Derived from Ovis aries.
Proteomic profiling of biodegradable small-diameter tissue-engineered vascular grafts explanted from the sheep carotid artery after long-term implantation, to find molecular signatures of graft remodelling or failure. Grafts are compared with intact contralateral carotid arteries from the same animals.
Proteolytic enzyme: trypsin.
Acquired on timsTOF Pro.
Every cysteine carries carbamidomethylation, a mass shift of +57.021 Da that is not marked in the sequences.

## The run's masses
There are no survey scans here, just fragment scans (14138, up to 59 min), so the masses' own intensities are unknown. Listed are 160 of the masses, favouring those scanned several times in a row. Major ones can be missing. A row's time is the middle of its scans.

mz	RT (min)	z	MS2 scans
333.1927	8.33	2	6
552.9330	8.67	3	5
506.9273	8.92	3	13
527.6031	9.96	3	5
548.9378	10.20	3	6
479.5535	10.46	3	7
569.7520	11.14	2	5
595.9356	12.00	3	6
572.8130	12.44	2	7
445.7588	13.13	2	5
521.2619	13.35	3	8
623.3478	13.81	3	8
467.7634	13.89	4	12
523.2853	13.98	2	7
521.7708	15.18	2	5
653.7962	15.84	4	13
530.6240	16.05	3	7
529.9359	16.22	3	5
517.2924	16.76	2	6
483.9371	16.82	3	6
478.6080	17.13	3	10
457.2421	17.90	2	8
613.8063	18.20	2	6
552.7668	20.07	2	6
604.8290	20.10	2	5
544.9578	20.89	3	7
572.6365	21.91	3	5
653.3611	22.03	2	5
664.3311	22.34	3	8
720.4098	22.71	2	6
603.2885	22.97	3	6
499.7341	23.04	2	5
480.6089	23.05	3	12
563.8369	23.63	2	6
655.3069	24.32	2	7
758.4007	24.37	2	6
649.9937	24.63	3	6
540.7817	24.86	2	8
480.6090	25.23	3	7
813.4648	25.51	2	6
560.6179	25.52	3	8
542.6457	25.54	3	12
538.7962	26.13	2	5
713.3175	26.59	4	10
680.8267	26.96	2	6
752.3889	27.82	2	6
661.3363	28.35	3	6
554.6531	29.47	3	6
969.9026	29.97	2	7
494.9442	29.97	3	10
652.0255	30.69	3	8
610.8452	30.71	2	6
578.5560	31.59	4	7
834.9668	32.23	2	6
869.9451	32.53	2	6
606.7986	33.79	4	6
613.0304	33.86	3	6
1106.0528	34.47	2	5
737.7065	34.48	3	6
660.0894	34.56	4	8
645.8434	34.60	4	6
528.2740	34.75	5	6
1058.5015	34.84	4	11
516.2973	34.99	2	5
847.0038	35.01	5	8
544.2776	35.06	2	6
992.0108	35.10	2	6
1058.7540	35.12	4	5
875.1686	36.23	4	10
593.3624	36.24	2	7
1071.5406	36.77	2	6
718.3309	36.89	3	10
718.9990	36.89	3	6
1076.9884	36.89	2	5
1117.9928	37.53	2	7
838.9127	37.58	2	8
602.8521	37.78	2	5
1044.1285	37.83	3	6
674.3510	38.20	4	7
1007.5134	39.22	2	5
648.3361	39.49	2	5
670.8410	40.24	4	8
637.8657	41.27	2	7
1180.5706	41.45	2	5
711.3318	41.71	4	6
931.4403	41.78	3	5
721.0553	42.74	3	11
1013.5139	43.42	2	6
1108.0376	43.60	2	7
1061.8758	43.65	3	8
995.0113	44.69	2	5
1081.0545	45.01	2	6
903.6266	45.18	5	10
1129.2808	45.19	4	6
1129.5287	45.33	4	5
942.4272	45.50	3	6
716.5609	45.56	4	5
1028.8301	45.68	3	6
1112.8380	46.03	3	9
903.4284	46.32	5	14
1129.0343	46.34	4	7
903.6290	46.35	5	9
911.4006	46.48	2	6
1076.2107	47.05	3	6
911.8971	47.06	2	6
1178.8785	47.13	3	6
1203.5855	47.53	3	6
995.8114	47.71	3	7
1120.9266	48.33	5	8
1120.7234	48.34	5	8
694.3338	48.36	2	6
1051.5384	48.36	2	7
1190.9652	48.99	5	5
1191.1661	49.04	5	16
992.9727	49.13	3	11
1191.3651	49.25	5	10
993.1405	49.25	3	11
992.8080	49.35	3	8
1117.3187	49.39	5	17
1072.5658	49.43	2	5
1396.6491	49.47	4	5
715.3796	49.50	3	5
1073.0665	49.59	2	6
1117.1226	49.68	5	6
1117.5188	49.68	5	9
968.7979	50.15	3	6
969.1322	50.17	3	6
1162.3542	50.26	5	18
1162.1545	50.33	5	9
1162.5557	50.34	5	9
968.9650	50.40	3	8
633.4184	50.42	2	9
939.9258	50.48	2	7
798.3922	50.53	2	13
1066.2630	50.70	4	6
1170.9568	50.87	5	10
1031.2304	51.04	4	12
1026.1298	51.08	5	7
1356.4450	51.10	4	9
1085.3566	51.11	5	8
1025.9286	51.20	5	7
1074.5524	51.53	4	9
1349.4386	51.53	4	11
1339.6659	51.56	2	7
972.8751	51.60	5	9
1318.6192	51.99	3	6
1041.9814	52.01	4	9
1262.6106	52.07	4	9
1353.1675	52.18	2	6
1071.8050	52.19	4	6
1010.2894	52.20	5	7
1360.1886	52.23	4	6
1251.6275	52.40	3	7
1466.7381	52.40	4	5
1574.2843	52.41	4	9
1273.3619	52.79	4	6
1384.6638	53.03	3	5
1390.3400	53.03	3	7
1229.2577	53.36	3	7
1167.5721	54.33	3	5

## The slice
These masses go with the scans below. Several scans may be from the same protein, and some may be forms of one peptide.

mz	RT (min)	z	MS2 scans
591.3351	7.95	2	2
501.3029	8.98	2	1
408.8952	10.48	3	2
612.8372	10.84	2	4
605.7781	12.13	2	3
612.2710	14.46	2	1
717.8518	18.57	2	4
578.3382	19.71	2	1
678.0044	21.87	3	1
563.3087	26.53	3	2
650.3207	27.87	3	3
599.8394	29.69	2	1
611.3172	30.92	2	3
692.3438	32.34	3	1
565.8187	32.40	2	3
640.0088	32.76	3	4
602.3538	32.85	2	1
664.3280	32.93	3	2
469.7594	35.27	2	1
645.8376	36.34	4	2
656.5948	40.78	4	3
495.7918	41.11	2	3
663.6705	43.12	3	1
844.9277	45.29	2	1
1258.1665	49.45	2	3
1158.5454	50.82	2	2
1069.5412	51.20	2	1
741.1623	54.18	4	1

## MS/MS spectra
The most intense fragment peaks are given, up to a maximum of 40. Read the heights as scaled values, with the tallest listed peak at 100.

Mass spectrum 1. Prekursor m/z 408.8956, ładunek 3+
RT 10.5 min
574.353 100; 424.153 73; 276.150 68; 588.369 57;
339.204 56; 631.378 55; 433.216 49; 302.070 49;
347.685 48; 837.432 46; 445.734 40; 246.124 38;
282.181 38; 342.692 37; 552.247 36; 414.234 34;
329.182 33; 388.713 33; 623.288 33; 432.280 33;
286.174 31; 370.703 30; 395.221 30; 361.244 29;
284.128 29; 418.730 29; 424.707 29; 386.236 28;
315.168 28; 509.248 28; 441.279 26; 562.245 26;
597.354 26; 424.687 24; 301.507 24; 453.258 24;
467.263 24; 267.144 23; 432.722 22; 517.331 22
Peak annotations: 574.35 [y6] | 424.15 [b4] | 552.25 [b5] | 432.28 [y4] | 361.24 [y3] | 432.72 [b9^2]
Potential peptides:
* [+43.0058]-GHGEKVAAALTK (long shot, 30%)
* GHGEK[+43.0058]VAAALTK (long shot, 5%)

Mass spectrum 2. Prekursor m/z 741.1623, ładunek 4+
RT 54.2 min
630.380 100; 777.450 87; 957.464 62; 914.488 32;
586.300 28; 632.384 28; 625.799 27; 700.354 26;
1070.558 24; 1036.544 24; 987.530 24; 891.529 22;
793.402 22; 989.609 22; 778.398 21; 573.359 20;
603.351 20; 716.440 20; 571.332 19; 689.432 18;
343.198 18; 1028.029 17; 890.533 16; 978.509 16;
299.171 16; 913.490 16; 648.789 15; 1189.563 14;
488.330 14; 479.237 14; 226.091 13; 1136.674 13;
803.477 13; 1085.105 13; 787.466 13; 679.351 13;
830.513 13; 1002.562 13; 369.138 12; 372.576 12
Peak annotations: 630.38 [y6] | 777.45 [y7] | 957.46 [b9] | 586.30 [b11^2] | 700.35 [b7] | 1070.56 [b10] | 1036.54 [b19^2] | 989.61 [y9] | 573.36 [y5] | 689.43 [y12^2] | 343.20 [internal QIT] | 1028.03 [b19-17^2] | 890.53 [y8] | 978.51 [b18-17^2] | 299.17 [internal NAI] | 913.49 [b17^2] | 479.24 [b9^2] | 1136.67 [y10] | 803.48 [y14^2]
Potential peptides:
* KLGGSQEEQITNAIDKLFVLFGAEILK (very likely, 90%)

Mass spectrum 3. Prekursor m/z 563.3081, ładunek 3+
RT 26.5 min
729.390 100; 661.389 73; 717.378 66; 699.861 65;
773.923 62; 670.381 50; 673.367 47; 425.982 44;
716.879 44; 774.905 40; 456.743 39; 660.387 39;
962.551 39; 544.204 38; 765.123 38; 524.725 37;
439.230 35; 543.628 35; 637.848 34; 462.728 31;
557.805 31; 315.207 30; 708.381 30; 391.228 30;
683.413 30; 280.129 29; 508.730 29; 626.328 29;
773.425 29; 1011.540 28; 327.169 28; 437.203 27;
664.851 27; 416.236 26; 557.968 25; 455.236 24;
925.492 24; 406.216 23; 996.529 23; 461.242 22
Peak annotations: 717.38 [y14^2 13C] | 673.37 [y13^2] | 716.88 [y14^2] | 660.39 [y6] | 637.85 [y12^2] | 315.21 [a3] | 708.38 [y14-17^2] | 773.43 [y15^2] | 664.85 [y13-17^2]
Potential peptides:
* [+43.0058]-VLSAADKSNVKAAWGK (long shot, 35%)

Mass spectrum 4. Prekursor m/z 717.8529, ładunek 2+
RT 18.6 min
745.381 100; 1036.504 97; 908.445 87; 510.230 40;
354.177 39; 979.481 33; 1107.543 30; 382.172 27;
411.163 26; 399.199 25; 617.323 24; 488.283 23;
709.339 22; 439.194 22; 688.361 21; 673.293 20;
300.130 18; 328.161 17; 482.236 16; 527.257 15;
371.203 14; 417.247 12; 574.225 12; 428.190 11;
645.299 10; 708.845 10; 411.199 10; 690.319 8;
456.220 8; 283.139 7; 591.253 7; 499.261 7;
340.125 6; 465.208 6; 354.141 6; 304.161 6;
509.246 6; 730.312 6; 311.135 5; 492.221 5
Peak annotations: 745.38 [y7] | 1036.50 [y10] | 908.45 [y8] | 510.23 [b7-17] | 979.48 [y9] | 1107.54 [y11] | 382.17 [b5-17] | 399.20 [b5] | 617.32 [y5] | 488.28 [y4] | 709.34 [prec-17^2] | 439.19 [b6-17] | 688.36 [y6] | 673.29 [b8-17] | 300.13 [internal GGNA] | 328.16 [b4] | 527.26 [b7] | 371.20 [a5] | 417.25 [y3] | 708.85 [prec-18^2] | 690.32 [b8] | 456.22 [b6] | 499.26 [a7] | 304.16 [y2] | 509.25 [b7-18] | 730.31 [b9-17] | 311.14 [b4-17]
Potential peptides:
* VGGNAGAYGAEALER (near certain, 99%)

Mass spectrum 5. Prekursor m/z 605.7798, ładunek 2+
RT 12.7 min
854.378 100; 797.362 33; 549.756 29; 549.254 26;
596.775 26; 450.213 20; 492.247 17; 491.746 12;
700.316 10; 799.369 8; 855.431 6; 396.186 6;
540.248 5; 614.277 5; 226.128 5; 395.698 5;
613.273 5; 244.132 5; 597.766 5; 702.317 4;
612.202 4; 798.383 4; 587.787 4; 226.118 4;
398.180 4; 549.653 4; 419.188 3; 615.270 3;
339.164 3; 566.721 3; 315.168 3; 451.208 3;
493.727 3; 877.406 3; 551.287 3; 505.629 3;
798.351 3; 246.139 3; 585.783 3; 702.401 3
Peak annotations: 854.38 [y8] | 797.36 [y7] | 596.78 [prec-18^2] | 450.21 [y4] | 491.75 [y9^2] | 700.32 [y6] | 540.25 [y10-17^2] | 613.27 [y5] | 419.19 [y8-17^2]
Potential peptides:
* [+43.0058]-ANKGPSYGMSR (likely, 75%)
* ANK[+43.0058]GPSYGMSR (long shot, 10%)

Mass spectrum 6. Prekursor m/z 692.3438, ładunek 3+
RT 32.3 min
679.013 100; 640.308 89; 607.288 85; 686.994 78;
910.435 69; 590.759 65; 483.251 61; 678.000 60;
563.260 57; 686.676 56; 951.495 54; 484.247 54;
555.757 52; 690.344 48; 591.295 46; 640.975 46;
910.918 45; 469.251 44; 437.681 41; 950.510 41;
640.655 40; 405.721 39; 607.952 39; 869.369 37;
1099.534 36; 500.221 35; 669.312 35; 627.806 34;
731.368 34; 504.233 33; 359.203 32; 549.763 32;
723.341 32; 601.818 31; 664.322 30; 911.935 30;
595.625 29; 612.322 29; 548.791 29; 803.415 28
Peak annotations: 640.31 [y17^3] | 607.29 [y16^3] | 910.44 [y16^2] | 483.25 [b8^2] | 563.26 [b9^2] | 686.68 [prec-17^3] | 555.76 [y10^2] | 690.34 [y7] | 950.51 [y9] | 731.37 [b6] | 723.34 [y13^2] | 612.32 [b5-18] | 803.42 [y8]
Potential peptides:
* [+43.0058]-LVMDKTPHCFLTDQGAAK (toss-up, 40%)

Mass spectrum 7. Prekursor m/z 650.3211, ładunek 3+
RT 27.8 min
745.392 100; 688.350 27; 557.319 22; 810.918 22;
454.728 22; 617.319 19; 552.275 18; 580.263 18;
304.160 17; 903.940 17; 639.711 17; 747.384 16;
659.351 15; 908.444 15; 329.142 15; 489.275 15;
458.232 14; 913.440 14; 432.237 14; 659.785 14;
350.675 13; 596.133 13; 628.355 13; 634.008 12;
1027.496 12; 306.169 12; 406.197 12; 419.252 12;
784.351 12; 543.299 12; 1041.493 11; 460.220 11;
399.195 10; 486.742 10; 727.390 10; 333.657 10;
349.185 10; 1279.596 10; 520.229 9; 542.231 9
Relative to scan 4, the neutral mass is about 514.25 Da heavier. Shared peaks include scan 4's y2, y5, y6, y7 and y8. Moved by the same mass: scan 4's b5 to 913.44 (b10 here), b7 to 1041.49 (b12 here).
Peak annotations: 745.39 [y7] | 688.35 [y6] | 810.92 [y17^2] | 454.73 [y8^2] | 617.32 [y5] | 304.16 [y2] | 903.94 [y18^2] | 908.44 [y8] | 329.14 [internal VGGN[+0.9840]] | 913.44 [b10] | 1041.49 [b12] | 727.39 [b8] | 1279.60 [y13]
Potential peptides:
* AAWGKVGGN[+0.9840]AGAYGAEALER (very likely, 95%)

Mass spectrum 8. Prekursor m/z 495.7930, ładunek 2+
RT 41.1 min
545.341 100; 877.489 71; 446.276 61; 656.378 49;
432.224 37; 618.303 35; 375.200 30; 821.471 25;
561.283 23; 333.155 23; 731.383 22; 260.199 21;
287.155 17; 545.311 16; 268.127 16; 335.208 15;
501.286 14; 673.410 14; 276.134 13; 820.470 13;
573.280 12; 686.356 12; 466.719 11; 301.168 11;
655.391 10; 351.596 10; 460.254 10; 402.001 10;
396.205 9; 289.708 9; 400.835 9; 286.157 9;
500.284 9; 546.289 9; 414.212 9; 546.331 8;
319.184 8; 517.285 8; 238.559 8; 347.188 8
Peak annotations: 545.34 [y4] | 877.49 [y7] | 446.28 [y3] | 656.38 [y5-17] | 432.22 [internal GFQV] | 375.20 [internal FQV] | 561.28 [internal FQVW] | 333.16 [internal GFQ] | 731.38 [b6] | 260.20 [y2] | 545.31 [b5] | 673.41 [y5] | 276.13 [internal FQ] | 820.47 [y6] | 286.16 [internal VW] | 414.21 [internal QVW]
Potential peptides:
* LGFQVWLK (near certain, 99%)

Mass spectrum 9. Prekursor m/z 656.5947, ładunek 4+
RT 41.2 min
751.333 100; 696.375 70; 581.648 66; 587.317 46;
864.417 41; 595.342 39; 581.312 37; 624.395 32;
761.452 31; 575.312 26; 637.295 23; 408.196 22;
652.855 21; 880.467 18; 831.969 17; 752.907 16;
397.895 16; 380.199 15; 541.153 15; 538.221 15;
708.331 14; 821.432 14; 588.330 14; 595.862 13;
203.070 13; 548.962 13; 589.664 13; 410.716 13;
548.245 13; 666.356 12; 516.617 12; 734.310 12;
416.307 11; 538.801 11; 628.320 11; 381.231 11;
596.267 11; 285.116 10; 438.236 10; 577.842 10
Peak annotations: 751.33 [b7] | 696.38 [y12^2] | 587.32 [y16^3] | 864.42 [b8] | 595.34 [y10^2] | 624.40 [y5] | 761.45 [y6] | 408.20 [b4] | 652.86 [y11^2] | 880.47 [y16^2] | 752.91 [y13^2] | 538.80 [y9^2] | 381.23 [y6^2]
Potential peptides:
* [+43.0058]-AVGHLDDLPGTLSDLSDLHAHKLR (long shot, 35%)

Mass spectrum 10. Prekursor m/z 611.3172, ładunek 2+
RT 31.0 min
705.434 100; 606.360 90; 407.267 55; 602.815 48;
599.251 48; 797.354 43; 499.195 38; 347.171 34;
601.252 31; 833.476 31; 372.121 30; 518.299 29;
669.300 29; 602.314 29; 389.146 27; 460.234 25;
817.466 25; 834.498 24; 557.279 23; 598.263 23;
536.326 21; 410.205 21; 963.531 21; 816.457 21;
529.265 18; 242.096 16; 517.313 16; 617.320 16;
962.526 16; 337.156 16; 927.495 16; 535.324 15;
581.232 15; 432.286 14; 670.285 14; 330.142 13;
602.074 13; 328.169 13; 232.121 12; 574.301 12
Peak annotations: 705.43 [y6] | 606.36 [y5] | 407.27 [y3] | 602.82 [prec-17^2] | 599.25 [b5-17] | 797.35 [b7-18] | 499.20 [b4-18] | 347.17 [internal AQF] | 833.48 [y7] | 372.12 [b3-17] | 518.30 [y4-17] | 669.30 [b6-18] | 602.31 [prec-18^2] | 389.15 [b3] | 598.26 [b5-18] | 816.46 [y7-17] | 242.10 [b2-18] | 517.31 [y4-18] | 962.53 [y8] | 535.32 [y4] | 670.29 [b6-17]
Potential peptides:
* QMEQVAQFLK (near certain, 99%)

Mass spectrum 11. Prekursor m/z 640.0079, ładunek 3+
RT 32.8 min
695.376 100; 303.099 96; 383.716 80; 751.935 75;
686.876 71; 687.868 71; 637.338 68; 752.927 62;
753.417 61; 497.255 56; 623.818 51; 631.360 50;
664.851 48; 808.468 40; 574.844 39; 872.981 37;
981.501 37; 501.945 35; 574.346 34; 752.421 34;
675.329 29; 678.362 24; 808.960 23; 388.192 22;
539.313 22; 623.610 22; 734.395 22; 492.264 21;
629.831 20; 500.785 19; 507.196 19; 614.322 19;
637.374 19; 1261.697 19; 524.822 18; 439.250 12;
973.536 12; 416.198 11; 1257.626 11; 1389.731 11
Peak annotations: 695.38 [y12^2] | 303.10 [b2] | 751.94 [y13^2] | 686.88 [y12-17^2] | 631.36 [y11^2] | 808.47 [y14^2] | 872.98 [y15^2] | 388.19 [a3] | 539.31 [y14^3] | 1261.70 [y11] | 1389.73 [y12]
Potential peptides:
* [+42.0106]-MELIQDTSRPPAKYVK (very likely, 90%)

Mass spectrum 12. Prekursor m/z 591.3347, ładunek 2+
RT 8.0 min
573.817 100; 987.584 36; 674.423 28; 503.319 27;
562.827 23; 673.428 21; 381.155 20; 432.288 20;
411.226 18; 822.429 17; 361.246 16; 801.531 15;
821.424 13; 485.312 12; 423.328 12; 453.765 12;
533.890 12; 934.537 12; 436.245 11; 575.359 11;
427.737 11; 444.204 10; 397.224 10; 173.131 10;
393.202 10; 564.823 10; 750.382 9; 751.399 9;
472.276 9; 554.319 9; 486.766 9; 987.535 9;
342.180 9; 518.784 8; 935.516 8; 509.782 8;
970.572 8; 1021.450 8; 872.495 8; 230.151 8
Peak annotations: 987.58 [y10] | 503.32 [y5] | 562.83 [y11^2] | 673.43 [y7] | 381.16 [b4] | 432.29 [y4] | 361.25 [y3] | 801.53 [y8] | 821.42 [b9] | 485.31 [y5-18] | 750.38 [b8] | 554.32 [y11-17^2] | 970.57 [y10-17] | 230.15 [y2-18]
Potential peptides:
* GHGEKVAAALTK (near certain, 99%)

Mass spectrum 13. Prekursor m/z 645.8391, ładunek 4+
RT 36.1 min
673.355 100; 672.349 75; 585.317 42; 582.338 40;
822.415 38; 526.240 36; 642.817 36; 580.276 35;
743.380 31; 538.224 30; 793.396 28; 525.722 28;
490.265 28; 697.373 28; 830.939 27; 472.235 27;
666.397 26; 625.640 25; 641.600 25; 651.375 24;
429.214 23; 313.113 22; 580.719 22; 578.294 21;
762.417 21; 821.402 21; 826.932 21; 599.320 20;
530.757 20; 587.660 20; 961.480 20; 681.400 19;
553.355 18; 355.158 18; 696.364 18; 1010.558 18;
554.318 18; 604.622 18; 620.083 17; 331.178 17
Peak annotations: 672.35 [y6] | 585.32 [y5] | 582.34 [b5] | 743.38 [y7] | 793.40 [y15^2] | 472.24 [y4] | 429.21 [y8^2] | 826.93 [b15^2] | 681.40 [b6]
Potential peptides:
* LALFHVEQGKSLEEAANASLGHMK (very likely, 90%)

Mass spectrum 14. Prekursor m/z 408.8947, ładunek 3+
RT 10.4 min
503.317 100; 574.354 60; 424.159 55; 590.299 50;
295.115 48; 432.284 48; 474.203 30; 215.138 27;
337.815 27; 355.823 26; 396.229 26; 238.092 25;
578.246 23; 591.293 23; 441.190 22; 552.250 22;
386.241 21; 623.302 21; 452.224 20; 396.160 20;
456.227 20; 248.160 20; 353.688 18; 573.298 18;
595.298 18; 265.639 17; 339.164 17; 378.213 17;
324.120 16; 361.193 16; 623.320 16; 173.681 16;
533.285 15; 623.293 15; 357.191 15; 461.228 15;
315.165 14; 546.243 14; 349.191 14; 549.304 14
Compared with scan 12, this peptide measures about 43.01 Da heavier. Shared peaks include scan 12's y4 and y5. Moved by the same mass: that scan's b4 to 424.16.
Peak annotations: 503.32 [y5] | 574.35 [y6] | 424.16 [b4] | 295.12 [b3] | 432.28 [y4] | 238.09 [b2] | 552.25 [b5] | 452.22 [internal HGEK] | 396.16 [a4] | 248.16 [y2] | 315.17 [internal GEK]
Potential peptides:
* [+43.0058]-GHGEKVAAALTK (very likely, 85%)

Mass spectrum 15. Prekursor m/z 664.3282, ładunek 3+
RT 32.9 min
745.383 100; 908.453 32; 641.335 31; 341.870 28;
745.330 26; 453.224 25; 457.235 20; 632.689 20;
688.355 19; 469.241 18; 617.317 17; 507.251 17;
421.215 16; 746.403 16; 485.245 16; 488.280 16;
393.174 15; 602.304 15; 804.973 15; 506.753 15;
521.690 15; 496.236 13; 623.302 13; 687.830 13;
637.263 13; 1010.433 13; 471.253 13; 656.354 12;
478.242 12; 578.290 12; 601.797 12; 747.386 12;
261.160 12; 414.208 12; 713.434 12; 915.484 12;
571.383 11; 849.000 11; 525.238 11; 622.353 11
Peak annotations: 745.38 [y7] | 908.45 [y8] | 688.36 [y6] | 469.24 [b10-18^2] | 617.32 [y5] | 507.25 [b11^2 13C] | 488.28 [y4] | 506.75 [b11^2] | 687.83 [b15^2] | 471.25 [y4-17] | 656.35 [b6] | 478.24 [b10^2]
Potential peptides:
* [+43.0058]-AAWGKVGGNAGAYGAEALER (long shot, 30%)
* AAWGK[+43.0058]VGGNAGAYGAEALER (long shot, 5%)

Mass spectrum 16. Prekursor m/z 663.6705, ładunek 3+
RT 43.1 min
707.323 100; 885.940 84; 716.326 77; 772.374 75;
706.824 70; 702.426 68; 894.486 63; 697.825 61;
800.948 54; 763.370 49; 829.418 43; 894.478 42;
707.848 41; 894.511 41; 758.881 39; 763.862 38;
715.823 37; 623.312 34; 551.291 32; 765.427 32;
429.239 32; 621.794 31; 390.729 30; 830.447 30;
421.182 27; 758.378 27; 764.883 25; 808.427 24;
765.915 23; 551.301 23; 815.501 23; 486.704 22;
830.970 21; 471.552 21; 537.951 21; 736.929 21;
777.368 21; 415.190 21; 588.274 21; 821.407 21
Peak annotations: 707.32 [b14-17^2] | 885.94 [b17^2] | 772.37 [b15^2] | 706.82 [b14-18^2] | 763.37 [b15-18^2] | 763.86 [b15-17^2] | 715.82 [b14^2] | 551.29 [b5] | 429.24 [y4-17] | 621.79 [b12^2] | 808.43 [b8]
Potential peptides:
* DGKLHSGIDFGDTSIINLS (very likely, 90%)

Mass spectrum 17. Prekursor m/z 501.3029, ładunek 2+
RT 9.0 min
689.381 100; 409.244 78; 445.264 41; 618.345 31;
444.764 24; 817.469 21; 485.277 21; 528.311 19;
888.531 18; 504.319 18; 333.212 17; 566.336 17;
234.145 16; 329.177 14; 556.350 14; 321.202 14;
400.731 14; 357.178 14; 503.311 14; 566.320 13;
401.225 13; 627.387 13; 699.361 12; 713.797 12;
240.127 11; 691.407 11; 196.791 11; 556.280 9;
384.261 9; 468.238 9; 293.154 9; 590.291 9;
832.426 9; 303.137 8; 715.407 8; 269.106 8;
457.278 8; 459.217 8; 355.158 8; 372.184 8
Peak annotations: 689.38 [y7] | 409.24 [y8^2] | 618.35 [y6] | 444.76 [y9^2] | 817.47 [y8] | 888.53 [y9] | 333.21 [y3] | 234.15 [y2] | 400.73 [y8-17^2] | 357.18 [internal ADGI] | 503.31 [y5] | 384.26 [b4]
Potential peptides:
* LAKADGIVSK (near certain, 99%)

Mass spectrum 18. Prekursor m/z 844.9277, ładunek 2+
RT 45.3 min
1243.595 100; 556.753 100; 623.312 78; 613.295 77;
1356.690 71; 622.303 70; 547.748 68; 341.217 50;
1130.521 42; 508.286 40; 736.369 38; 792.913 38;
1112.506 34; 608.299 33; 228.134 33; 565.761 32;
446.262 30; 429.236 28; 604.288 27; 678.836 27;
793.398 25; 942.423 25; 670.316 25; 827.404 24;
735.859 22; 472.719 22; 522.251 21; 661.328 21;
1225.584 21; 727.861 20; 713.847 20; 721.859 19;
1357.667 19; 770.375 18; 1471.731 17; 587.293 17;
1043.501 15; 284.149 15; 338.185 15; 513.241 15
Compared with scan 16, the neutral mass is about 300.15 Da lighter. Moved by the same mass, divided by the ion's charge: scan 16's b8 to 508.29 (b5 here), b14^2 to 565.76 (b11^2 here), b15^2 to 622.30 (b12^2 here), b17^2 to 735.86 (b14^2 here).
Peak annotations: 1243.60 [b12] | 556.75 [b11-18^2] | 623.31 [b6] | 613.30 [b12-18^2] | 1356.69 [b13] | 622.30 [b12^2] | 341.22 [internal IIN] | 1130.52 [b11] | 508.29 [b5] | 1112.51 [b11-18] | 228.13 [internal IN] | 565.76 [b11^2] | 446.26 [y4] | 429.24 [y4-17] | 678.84 [b13^2] | 942.42 [b9] | 827.40 [b8] | 735.86 [b14^2] | 522.25 [b10^2] | 1225.58 [b12-18] | 770.38 [b7] | 338.19 [b3] | 513.24 [b10-18^2]
Potential peptides:
* LHSGIDFGDTSIINLS (near certain, 99%)

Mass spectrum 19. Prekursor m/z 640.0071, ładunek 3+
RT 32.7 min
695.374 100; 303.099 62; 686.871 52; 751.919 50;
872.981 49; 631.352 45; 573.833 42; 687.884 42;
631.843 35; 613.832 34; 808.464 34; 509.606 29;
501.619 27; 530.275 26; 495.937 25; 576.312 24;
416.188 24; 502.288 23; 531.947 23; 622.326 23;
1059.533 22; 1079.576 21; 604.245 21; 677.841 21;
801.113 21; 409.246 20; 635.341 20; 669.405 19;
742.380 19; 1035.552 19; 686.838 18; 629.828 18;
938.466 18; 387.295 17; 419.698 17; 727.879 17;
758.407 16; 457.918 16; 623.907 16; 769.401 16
The same precursor as scan 11 and at about the same time. The peaks in common include that scan's b2, y11^2, y12^2, y13^2, y14^2 and y15^2.
Peak annotations: 695.37 [y12^2] | 303.10 [b2] | 686.87 [y12-17^2] | 751.92 [y13^2] | 872.98 [y15^2] | 631.35 [y11^2] | 573.83 [y10^2] | 808.46 [y14^2] | 501.62 [y13^3] | 416.19 [b3] | 409.25 [y3]
Potential peptides:
* [+42.0106]-MELIQDTSRPPAKYVK (very likely, 90%)

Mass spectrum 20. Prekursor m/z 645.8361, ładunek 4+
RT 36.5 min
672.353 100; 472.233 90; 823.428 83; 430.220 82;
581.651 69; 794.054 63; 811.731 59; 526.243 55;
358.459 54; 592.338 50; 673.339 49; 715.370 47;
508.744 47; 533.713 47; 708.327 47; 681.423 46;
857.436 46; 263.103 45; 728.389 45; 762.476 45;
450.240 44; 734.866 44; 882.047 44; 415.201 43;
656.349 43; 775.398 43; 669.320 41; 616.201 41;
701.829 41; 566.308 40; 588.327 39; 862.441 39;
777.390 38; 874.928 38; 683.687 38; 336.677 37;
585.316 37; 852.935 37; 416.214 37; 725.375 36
Same precursor as scan 13 and at about the same time. Recurring here: that scan's y4, y5 and y6.
Peak annotations: 672.35 [y6] | 472.23 [y4] | 857.44 [y8] | 862.44 [b16^2] | 336.68 [y6^2] | 585.32 [y5] | 725.38 [y7-18]
Potential peptides:
* LALFHVEQGKSLEEAANASLGHMK (toss-up, 60%)

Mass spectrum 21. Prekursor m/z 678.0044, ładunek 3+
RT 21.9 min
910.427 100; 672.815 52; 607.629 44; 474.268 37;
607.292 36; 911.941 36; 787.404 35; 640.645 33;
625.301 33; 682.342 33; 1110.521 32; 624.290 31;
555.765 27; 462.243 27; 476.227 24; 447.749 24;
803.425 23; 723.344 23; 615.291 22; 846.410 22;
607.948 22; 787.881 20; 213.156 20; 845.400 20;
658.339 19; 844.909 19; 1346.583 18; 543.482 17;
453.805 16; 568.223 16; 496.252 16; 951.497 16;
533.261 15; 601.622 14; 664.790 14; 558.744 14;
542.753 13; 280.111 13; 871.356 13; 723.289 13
Peak annotations: 910.43 [y16^2] | 672.82 [y12^2] | 474.27 [y5] | 787.40 [y14^2] | 1110.52 [y10] | 624.29 [y11^2] | 555.77 [y10^2] | 803.43 [y8] | 723.34 [y13^2] | 615.29 [b10^2] | 213.16 [b2] | 844.91 [y15^2]
Potential peptides:
* LVMDKTPHCFLTDQGAAK (near certain, 99%)

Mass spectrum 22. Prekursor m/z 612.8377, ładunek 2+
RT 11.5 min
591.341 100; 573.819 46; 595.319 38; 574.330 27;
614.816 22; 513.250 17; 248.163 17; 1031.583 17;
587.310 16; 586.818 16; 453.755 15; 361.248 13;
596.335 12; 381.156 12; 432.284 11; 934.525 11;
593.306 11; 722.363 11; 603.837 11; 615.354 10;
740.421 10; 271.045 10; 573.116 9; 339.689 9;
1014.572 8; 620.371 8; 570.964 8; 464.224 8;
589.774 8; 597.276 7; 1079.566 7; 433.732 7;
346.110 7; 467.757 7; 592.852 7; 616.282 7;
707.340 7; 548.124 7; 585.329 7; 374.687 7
Peak annotations: 248.16 [y2] | 361.25 [y3] | 381.16 [b4] | 432.28 [y4] | 722.36 [b7] | 603.84 [prec-18^2]
Potential peptides:
* GHGEK[+43.0058]VAAALTK (long shot, 35%)

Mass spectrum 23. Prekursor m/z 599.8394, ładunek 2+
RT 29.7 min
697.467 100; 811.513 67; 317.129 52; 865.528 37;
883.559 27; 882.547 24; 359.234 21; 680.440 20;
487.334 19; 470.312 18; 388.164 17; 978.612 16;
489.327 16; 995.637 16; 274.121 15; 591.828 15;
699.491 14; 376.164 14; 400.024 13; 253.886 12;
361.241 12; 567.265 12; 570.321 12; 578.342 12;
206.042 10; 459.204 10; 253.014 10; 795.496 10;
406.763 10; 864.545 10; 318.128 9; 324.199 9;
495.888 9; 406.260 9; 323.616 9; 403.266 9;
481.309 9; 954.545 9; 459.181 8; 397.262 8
Peak annotations: 697.47 [y6] | 811.51 [y7] | 317.13 [b2] | 865.53 [y8-17] | 882.55 [y8] | 359.23 [y3] | 680.44 [y6-17] | 487.33 [y4] | 470.31 [y4-17] | 388.16 [b3] | 978.61 [y9-17] | 995.64 [y9] | 406.26 [y7^2]
Potential peptides:
* [+43.0058]-CIANPIKLAR (very likely, 90%)

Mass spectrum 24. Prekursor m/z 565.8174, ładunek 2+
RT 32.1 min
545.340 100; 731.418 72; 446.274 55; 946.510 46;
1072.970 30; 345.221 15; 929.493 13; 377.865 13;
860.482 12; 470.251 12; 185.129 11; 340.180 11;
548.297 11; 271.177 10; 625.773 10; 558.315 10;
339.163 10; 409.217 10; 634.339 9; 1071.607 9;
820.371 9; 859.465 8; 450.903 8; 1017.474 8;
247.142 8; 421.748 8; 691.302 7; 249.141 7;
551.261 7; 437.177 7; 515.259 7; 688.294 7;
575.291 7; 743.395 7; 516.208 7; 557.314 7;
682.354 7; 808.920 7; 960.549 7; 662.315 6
Peak annotations: 545.34 [y5] | 731.42 [y6] | 446.27 [y4] | 946.51 [y8] | 345.22 [y3] | 929.49 [y8-17] | 185.13 [b2] | 271.18 [y2-17] | 859.47 [y7] | 515.26 [internal LSQW] | 557.31 [prec-17^2]
Potential peptides:
* ALSQWVTGIR (near certain, 99%)

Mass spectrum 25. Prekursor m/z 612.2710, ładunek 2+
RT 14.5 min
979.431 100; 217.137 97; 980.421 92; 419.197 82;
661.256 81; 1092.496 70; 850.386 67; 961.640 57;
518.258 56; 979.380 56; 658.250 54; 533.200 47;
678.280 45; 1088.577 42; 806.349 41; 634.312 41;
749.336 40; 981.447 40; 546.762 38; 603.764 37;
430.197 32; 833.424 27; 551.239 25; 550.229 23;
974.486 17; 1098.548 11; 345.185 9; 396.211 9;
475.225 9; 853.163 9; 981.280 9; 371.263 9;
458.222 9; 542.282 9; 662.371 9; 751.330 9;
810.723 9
Peak annotations: 979.43 [y8] | 217.14 [a2] | 419.20 [y3] | 661.26 [y5-17] | 1092.50 [y9] | 850.39 [y7] | 533.20 [y4-17] | 678.28 [y5] | 749.34 [y6] | 546.76 [y9^2] | 603.76 [prec-17^2] | 430.20 [internal ETAQ] | 550.23 [y4] | 475.23 [b4]
Potential peptides:
* MIETAQMDER (near certain, 99%)

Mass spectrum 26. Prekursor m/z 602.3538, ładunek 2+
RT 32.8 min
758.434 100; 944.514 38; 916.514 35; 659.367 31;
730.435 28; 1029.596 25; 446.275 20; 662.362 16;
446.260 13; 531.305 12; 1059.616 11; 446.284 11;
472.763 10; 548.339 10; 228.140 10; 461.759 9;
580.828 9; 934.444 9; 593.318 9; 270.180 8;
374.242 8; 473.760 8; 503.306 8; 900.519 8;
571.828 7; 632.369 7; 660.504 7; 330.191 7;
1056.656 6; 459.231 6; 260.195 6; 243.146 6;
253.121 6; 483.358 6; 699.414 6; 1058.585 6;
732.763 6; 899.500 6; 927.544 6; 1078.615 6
Against scan 8, the neutral mass is about 213.12 Da heavier. The peaks in common include scan 8's y2 and y3. Shifted by that mass: scan 8's b5 to 758.43 (b7 here), b6 to 944.51 (b8 here).
Peak annotations: 758.43 [b7] | 944.51 [b8] | 916.51 [a8] | 659.37 [b6] | 730.44 [a7] | 446.28 [y3] | 531.31 [b5] | 472.76 [b8^2] | 330.19 [b6^2] | 260.20 [y2]
Potential peptides:
* GRLGFQVWLK (very likely, 90%)

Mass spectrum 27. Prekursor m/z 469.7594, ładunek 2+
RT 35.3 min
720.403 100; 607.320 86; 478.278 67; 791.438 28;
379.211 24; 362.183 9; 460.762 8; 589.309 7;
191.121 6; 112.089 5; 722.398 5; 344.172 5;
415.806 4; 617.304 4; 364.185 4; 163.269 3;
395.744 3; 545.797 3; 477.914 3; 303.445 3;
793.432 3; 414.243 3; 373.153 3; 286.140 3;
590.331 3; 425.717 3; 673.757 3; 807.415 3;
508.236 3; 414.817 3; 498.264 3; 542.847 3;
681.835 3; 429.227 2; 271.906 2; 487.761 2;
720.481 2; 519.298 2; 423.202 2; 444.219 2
Peak annotations: 720.40 [y6] | 607.32 [y5] | 478.28 [y4] | 791.44 [y7] | 379.21 [y3] | 362.18 [y3-17] | 589.31 [y5-18] | 191.12 [a2] | 286.14 [internal EVG]
Potential peptides:
* FAIEVGFR (near certain, 99%)

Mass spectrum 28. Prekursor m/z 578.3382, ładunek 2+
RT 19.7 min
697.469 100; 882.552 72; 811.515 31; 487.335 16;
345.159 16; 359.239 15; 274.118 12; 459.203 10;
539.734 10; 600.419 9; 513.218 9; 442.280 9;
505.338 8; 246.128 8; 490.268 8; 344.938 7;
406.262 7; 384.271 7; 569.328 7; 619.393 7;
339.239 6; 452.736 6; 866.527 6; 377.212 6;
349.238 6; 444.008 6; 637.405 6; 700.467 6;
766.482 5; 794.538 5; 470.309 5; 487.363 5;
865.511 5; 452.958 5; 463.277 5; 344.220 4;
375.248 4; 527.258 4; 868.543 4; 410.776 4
Relative to scan 23, the neutral mass is about 43.00 Da lighter. The peaks in common include that scan's y3, y4, y6, y7, y7^2 and y8. Moved by the same mass: that scan's b3 to 345.16.
Peak annotations: 697.47 [y6] | 882.55 [y8] | 811.52 [y7] | 487.34 [y4] | 345.16 [b3] | 359.24 [y3] | 459.20 [b4] | 600.42 [y5] | 246.13 [a2] | 406.26 [y7^2] | 569.33 [prec-18^2] | 339.24 [internal PIK] | 349.24 [y6^2] | 470.31 [y4-17]
Potential peptides:
* CIANPIKLAR (near certain, 99%)

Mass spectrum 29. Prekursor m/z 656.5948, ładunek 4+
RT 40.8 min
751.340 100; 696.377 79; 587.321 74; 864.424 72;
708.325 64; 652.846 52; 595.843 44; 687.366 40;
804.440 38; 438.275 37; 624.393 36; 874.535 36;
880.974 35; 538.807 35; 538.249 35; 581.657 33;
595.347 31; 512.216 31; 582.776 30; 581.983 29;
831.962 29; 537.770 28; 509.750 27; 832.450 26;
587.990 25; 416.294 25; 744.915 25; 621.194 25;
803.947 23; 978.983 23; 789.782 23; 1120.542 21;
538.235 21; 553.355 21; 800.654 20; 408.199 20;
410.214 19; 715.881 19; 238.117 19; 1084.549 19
Peak annotations: 751.34 [b7] | 696.38 [y12^2] | 587.32 [y16^3] | 864.42 [b8] | 652.85 [y11^2] | 687.37 [y12-18^2] | 624.39 [y5] | 874.54 [y7] | 538.81 [y9^2] | 595.35 [y10^2] | 831.96 [y15^2] | 509.75 [b10^2] | 416.29 [y3] | 553.36 [y4] | 408.20 [b4]
Potential peptides:
* [+43.0058]-AVGHLDDLPGTLSDLSDLHAHKLR (likely, 80%)

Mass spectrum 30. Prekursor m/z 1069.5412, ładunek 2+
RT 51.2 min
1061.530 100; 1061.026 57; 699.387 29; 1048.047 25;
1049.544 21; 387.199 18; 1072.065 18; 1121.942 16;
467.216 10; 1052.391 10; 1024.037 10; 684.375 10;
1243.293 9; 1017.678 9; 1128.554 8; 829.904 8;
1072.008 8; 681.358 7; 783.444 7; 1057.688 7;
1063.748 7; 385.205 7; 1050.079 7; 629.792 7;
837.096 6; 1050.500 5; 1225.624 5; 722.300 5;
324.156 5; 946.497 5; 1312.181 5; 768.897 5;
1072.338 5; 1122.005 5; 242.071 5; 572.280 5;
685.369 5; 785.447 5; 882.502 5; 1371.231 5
Peak annotations: 1061.53 [prec-17^2 13C] | 1061.03 [prec-17^2] | 699.39 [y6] | 387.20 [y3] | 684.38 [b5] | 783.44 [b6] | 385.21 [b3] | 882.50 [b7]
Potential peptides:
* [+43.0058]-LVEWIVVQCGPDVGRPDR (toss-up, 40%)

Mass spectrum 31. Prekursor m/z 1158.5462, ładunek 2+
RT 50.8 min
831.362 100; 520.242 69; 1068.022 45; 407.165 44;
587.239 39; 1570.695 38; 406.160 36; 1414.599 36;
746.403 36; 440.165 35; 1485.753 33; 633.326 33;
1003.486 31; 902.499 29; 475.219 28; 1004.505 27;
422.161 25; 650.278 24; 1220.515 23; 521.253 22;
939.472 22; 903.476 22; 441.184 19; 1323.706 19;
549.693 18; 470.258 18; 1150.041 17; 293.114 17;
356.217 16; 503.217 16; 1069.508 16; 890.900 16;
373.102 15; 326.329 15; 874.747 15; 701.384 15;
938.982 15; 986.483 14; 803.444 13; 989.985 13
Peak annotations: 831.36 [y6] | 520.24 [b4] | 1068.02 [b18^2] | 587.24 [y4] | 1570.70 [y13] | 406.16 [internal FEE] | 1414.60 [y11] | 746.40 [b6] | 440.17 [y3] | 1485.75 [b13] | 633.33 [b5] | 1003.49 [b17^2] | 902.50 [b8] | 422.16 [y3-18] | 1220.52 [y9] | 1150.04 [prec-17^2] | 293.11 [y2-18] | 356.22 [internal ELL] | 503.22 [b4-17] | 938.98 [b16^2] | 803.44 [b7]
Potential peptides:
* YNELLLGVGHPEYPFFEEY (near certain, 99%)

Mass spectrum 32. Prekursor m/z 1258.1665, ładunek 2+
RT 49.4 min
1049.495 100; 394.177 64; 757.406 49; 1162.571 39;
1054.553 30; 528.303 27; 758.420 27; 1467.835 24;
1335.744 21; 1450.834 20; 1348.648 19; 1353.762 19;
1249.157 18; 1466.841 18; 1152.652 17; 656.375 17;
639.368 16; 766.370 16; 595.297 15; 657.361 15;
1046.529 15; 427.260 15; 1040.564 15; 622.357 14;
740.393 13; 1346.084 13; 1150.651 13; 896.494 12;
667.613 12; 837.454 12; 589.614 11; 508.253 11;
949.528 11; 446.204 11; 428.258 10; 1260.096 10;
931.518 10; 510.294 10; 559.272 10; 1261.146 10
Peak annotations: 1049.50 [y10] | 394.18 [y3] | 757.41 [b7] | 1162.57 [y11] | 528.30 [b5] | 1467.84 [b14 13C] | 1335.74 [b13-18] | 1353.76 [b13] | 1249.16 [prec-18^2] | 1466.84 [b14] | 766.37 [y7] | 427.26 [b4] | 740.39 [b7-17] | 1150.65 [b11-17] | 949.53 [b9-18] | 510.29 [b5-18]
Potential peptides:
* DVVLTQTPLSLSVIPGETASISCK (very likely, 90%)

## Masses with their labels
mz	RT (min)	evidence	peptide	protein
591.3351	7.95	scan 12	GHGEKVAAALTK	Hemoglobin subunit alpha-1/2 (P68240) (or a close relative)
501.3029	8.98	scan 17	LAKADGIVSK	RPS21
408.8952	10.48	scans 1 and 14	[+43.0058]-GHGEKVAAALTK	Hemoglobin subunit alpha-1/2 (P68240) (or a close relative)
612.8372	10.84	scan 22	GHGEK[+43.0058]VAAALTK (only a guess)	Hemoglobin subunit alpha-1/2 (P68240) (or a close relative), if the peptide is right
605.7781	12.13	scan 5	[+43.0058]-ANKGPSYGMSR (uncertain)	Transgelin (A0A6P3EA80), if the peptide is right
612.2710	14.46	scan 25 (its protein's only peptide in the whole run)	MIETAQMDER	RAB21 (rests on one peptide)
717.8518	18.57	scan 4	VGGNAGAYGAEALER	Hemoglobin subunit alpha-1/2 (P68240) (or a close relative)
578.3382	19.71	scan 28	CIANPIKLAR	Isoaspartyl peptidase/L-asparaginase (A0A835ZXD8)
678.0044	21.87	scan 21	LVMDKTPHCFLTDQGAAK	Isoaspartyl peptidase/L-asparaginase (A0A835ZXD8)
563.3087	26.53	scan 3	[+43.0058]-VLSAADKSNVKAAWGK (only a guess)	Hemoglobin subunit alpha-1/2 (P68240) (or a close relative), if the peptide is right
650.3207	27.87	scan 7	AAWGKVGGN[+0.9840]AGAYGAEALER	Hemoglobin subunit alpha-1/2 (P68240) (or a close relative)
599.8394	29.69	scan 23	[+43.0058]-CIANPIKLAR	Isoaspartyl peptidase/L-asparaginase (A0A835ZXD8)
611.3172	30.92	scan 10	QMEQVAQFLK	Transgelin (A0A6P3EA80)
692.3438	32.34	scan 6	[+43.0058]-LVMDKTPHCFLTDQGAAK (only a guess)	Isoaspartyl peptidase/L-asparaginase (A0A835ZXD8), if the peptide is right
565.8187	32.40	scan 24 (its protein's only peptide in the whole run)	ALSQWVTGIR	Amyloid beta A4 precursor protein-binding family B member 1-interacting protein (A0A836A531) (rests on one peptide)
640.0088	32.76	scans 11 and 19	[+42.0106]-MELIQDTSRPPAKYVK	Sulfotransferase (A0A6P3T5T9)
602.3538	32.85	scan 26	GRLGFQVWLK	Transgelin (A0A6P3EA80)
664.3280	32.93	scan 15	[+43.0058]-AAWGKVGGNAGAYGAEALER (only a guess)	Hemoglobin subunit alpha-1/2 (P68240) (or a close relative), if the peptide is right
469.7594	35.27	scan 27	FAIEVGFR	NADP-dependent oxidoreductase domain-containing protein (A0A835ZUJ2)
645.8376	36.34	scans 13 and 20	LALFHVEQGKSLEEAANASLGHMK	Isoaspartyl peptidase/L-asparaginase (A0A835ZXD8)
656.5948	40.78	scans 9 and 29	[+43.0058]-AVGHLDDLPGTLSDLSDLHAHKLR (uncertain)	Hemoglobin subunit alpha-1/2 (P68240) (or a close relative), if the peptide is right
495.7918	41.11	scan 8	LGFQVWLK	Transgelin (A0A6P3EA80)
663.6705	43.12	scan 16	DGKLHSGIDFGDTSIINLS	Isoaspartyl peptidase/L-asparaginase (A0A835ZXD8)
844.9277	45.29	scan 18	LHSGIDFGDTSIINLS	Isoaspartyl peptidase/L-asparaginase (A0A835ZXD8)
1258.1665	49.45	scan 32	DVVLTQTPLSLSVIPGETASISCK	Ig-like domain-containing protein (A0A836A9I6)
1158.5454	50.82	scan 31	YNELLLGVGHPEYPFFEEY	NADP-dependent oxidoreductase domain-containing protein (A0A835ZUJ2)
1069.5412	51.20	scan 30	[+43.0058]-LVEWIVVQCGPDVGRPDR (only a guess)	Transgelin (A0A6P3EA80), if the peptide is right
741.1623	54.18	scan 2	KLGGSQEEQITNAIDKLFVLFGAEILK	Transaldolase (A0A6P7DAS7)

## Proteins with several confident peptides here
- Scans 4, 7, 12 and 14: 3 peptides of Hemoglobin subunit alpha-1/2 (P68240). These scans cover residues 13-32 and 58-69 of its 142 residues. Scans 1, 3, 9, 15, 22 and 29 may belong here too.
- Scans 8, 10 and 26: 3 peptides of Transgelin (JEQ12_005955, A0A6P3EA80). These scans cover residues 48-57 and 90-99 of its 201 residues. Scans 5 and 30 may belong here too.
- Scans 13, 16, 18, 21, 23 and 28: 5 peptides of Isoaspartyl peptidase/L-asparaginase (JEQ12_011131, A0A835ZXD8). These scans cover residues 98-125, 234-257 and 291-309 of its 309 residues. Scans 6 and 20 may belong here too.
- Scans 27 and 31: 2 peptides of NADP-dependent oxidoreductase domain-containing protein (JEQ12_004306, A0A835ZUJ2). These scans cover residues 40-47 and 694-712 of its 712 residues.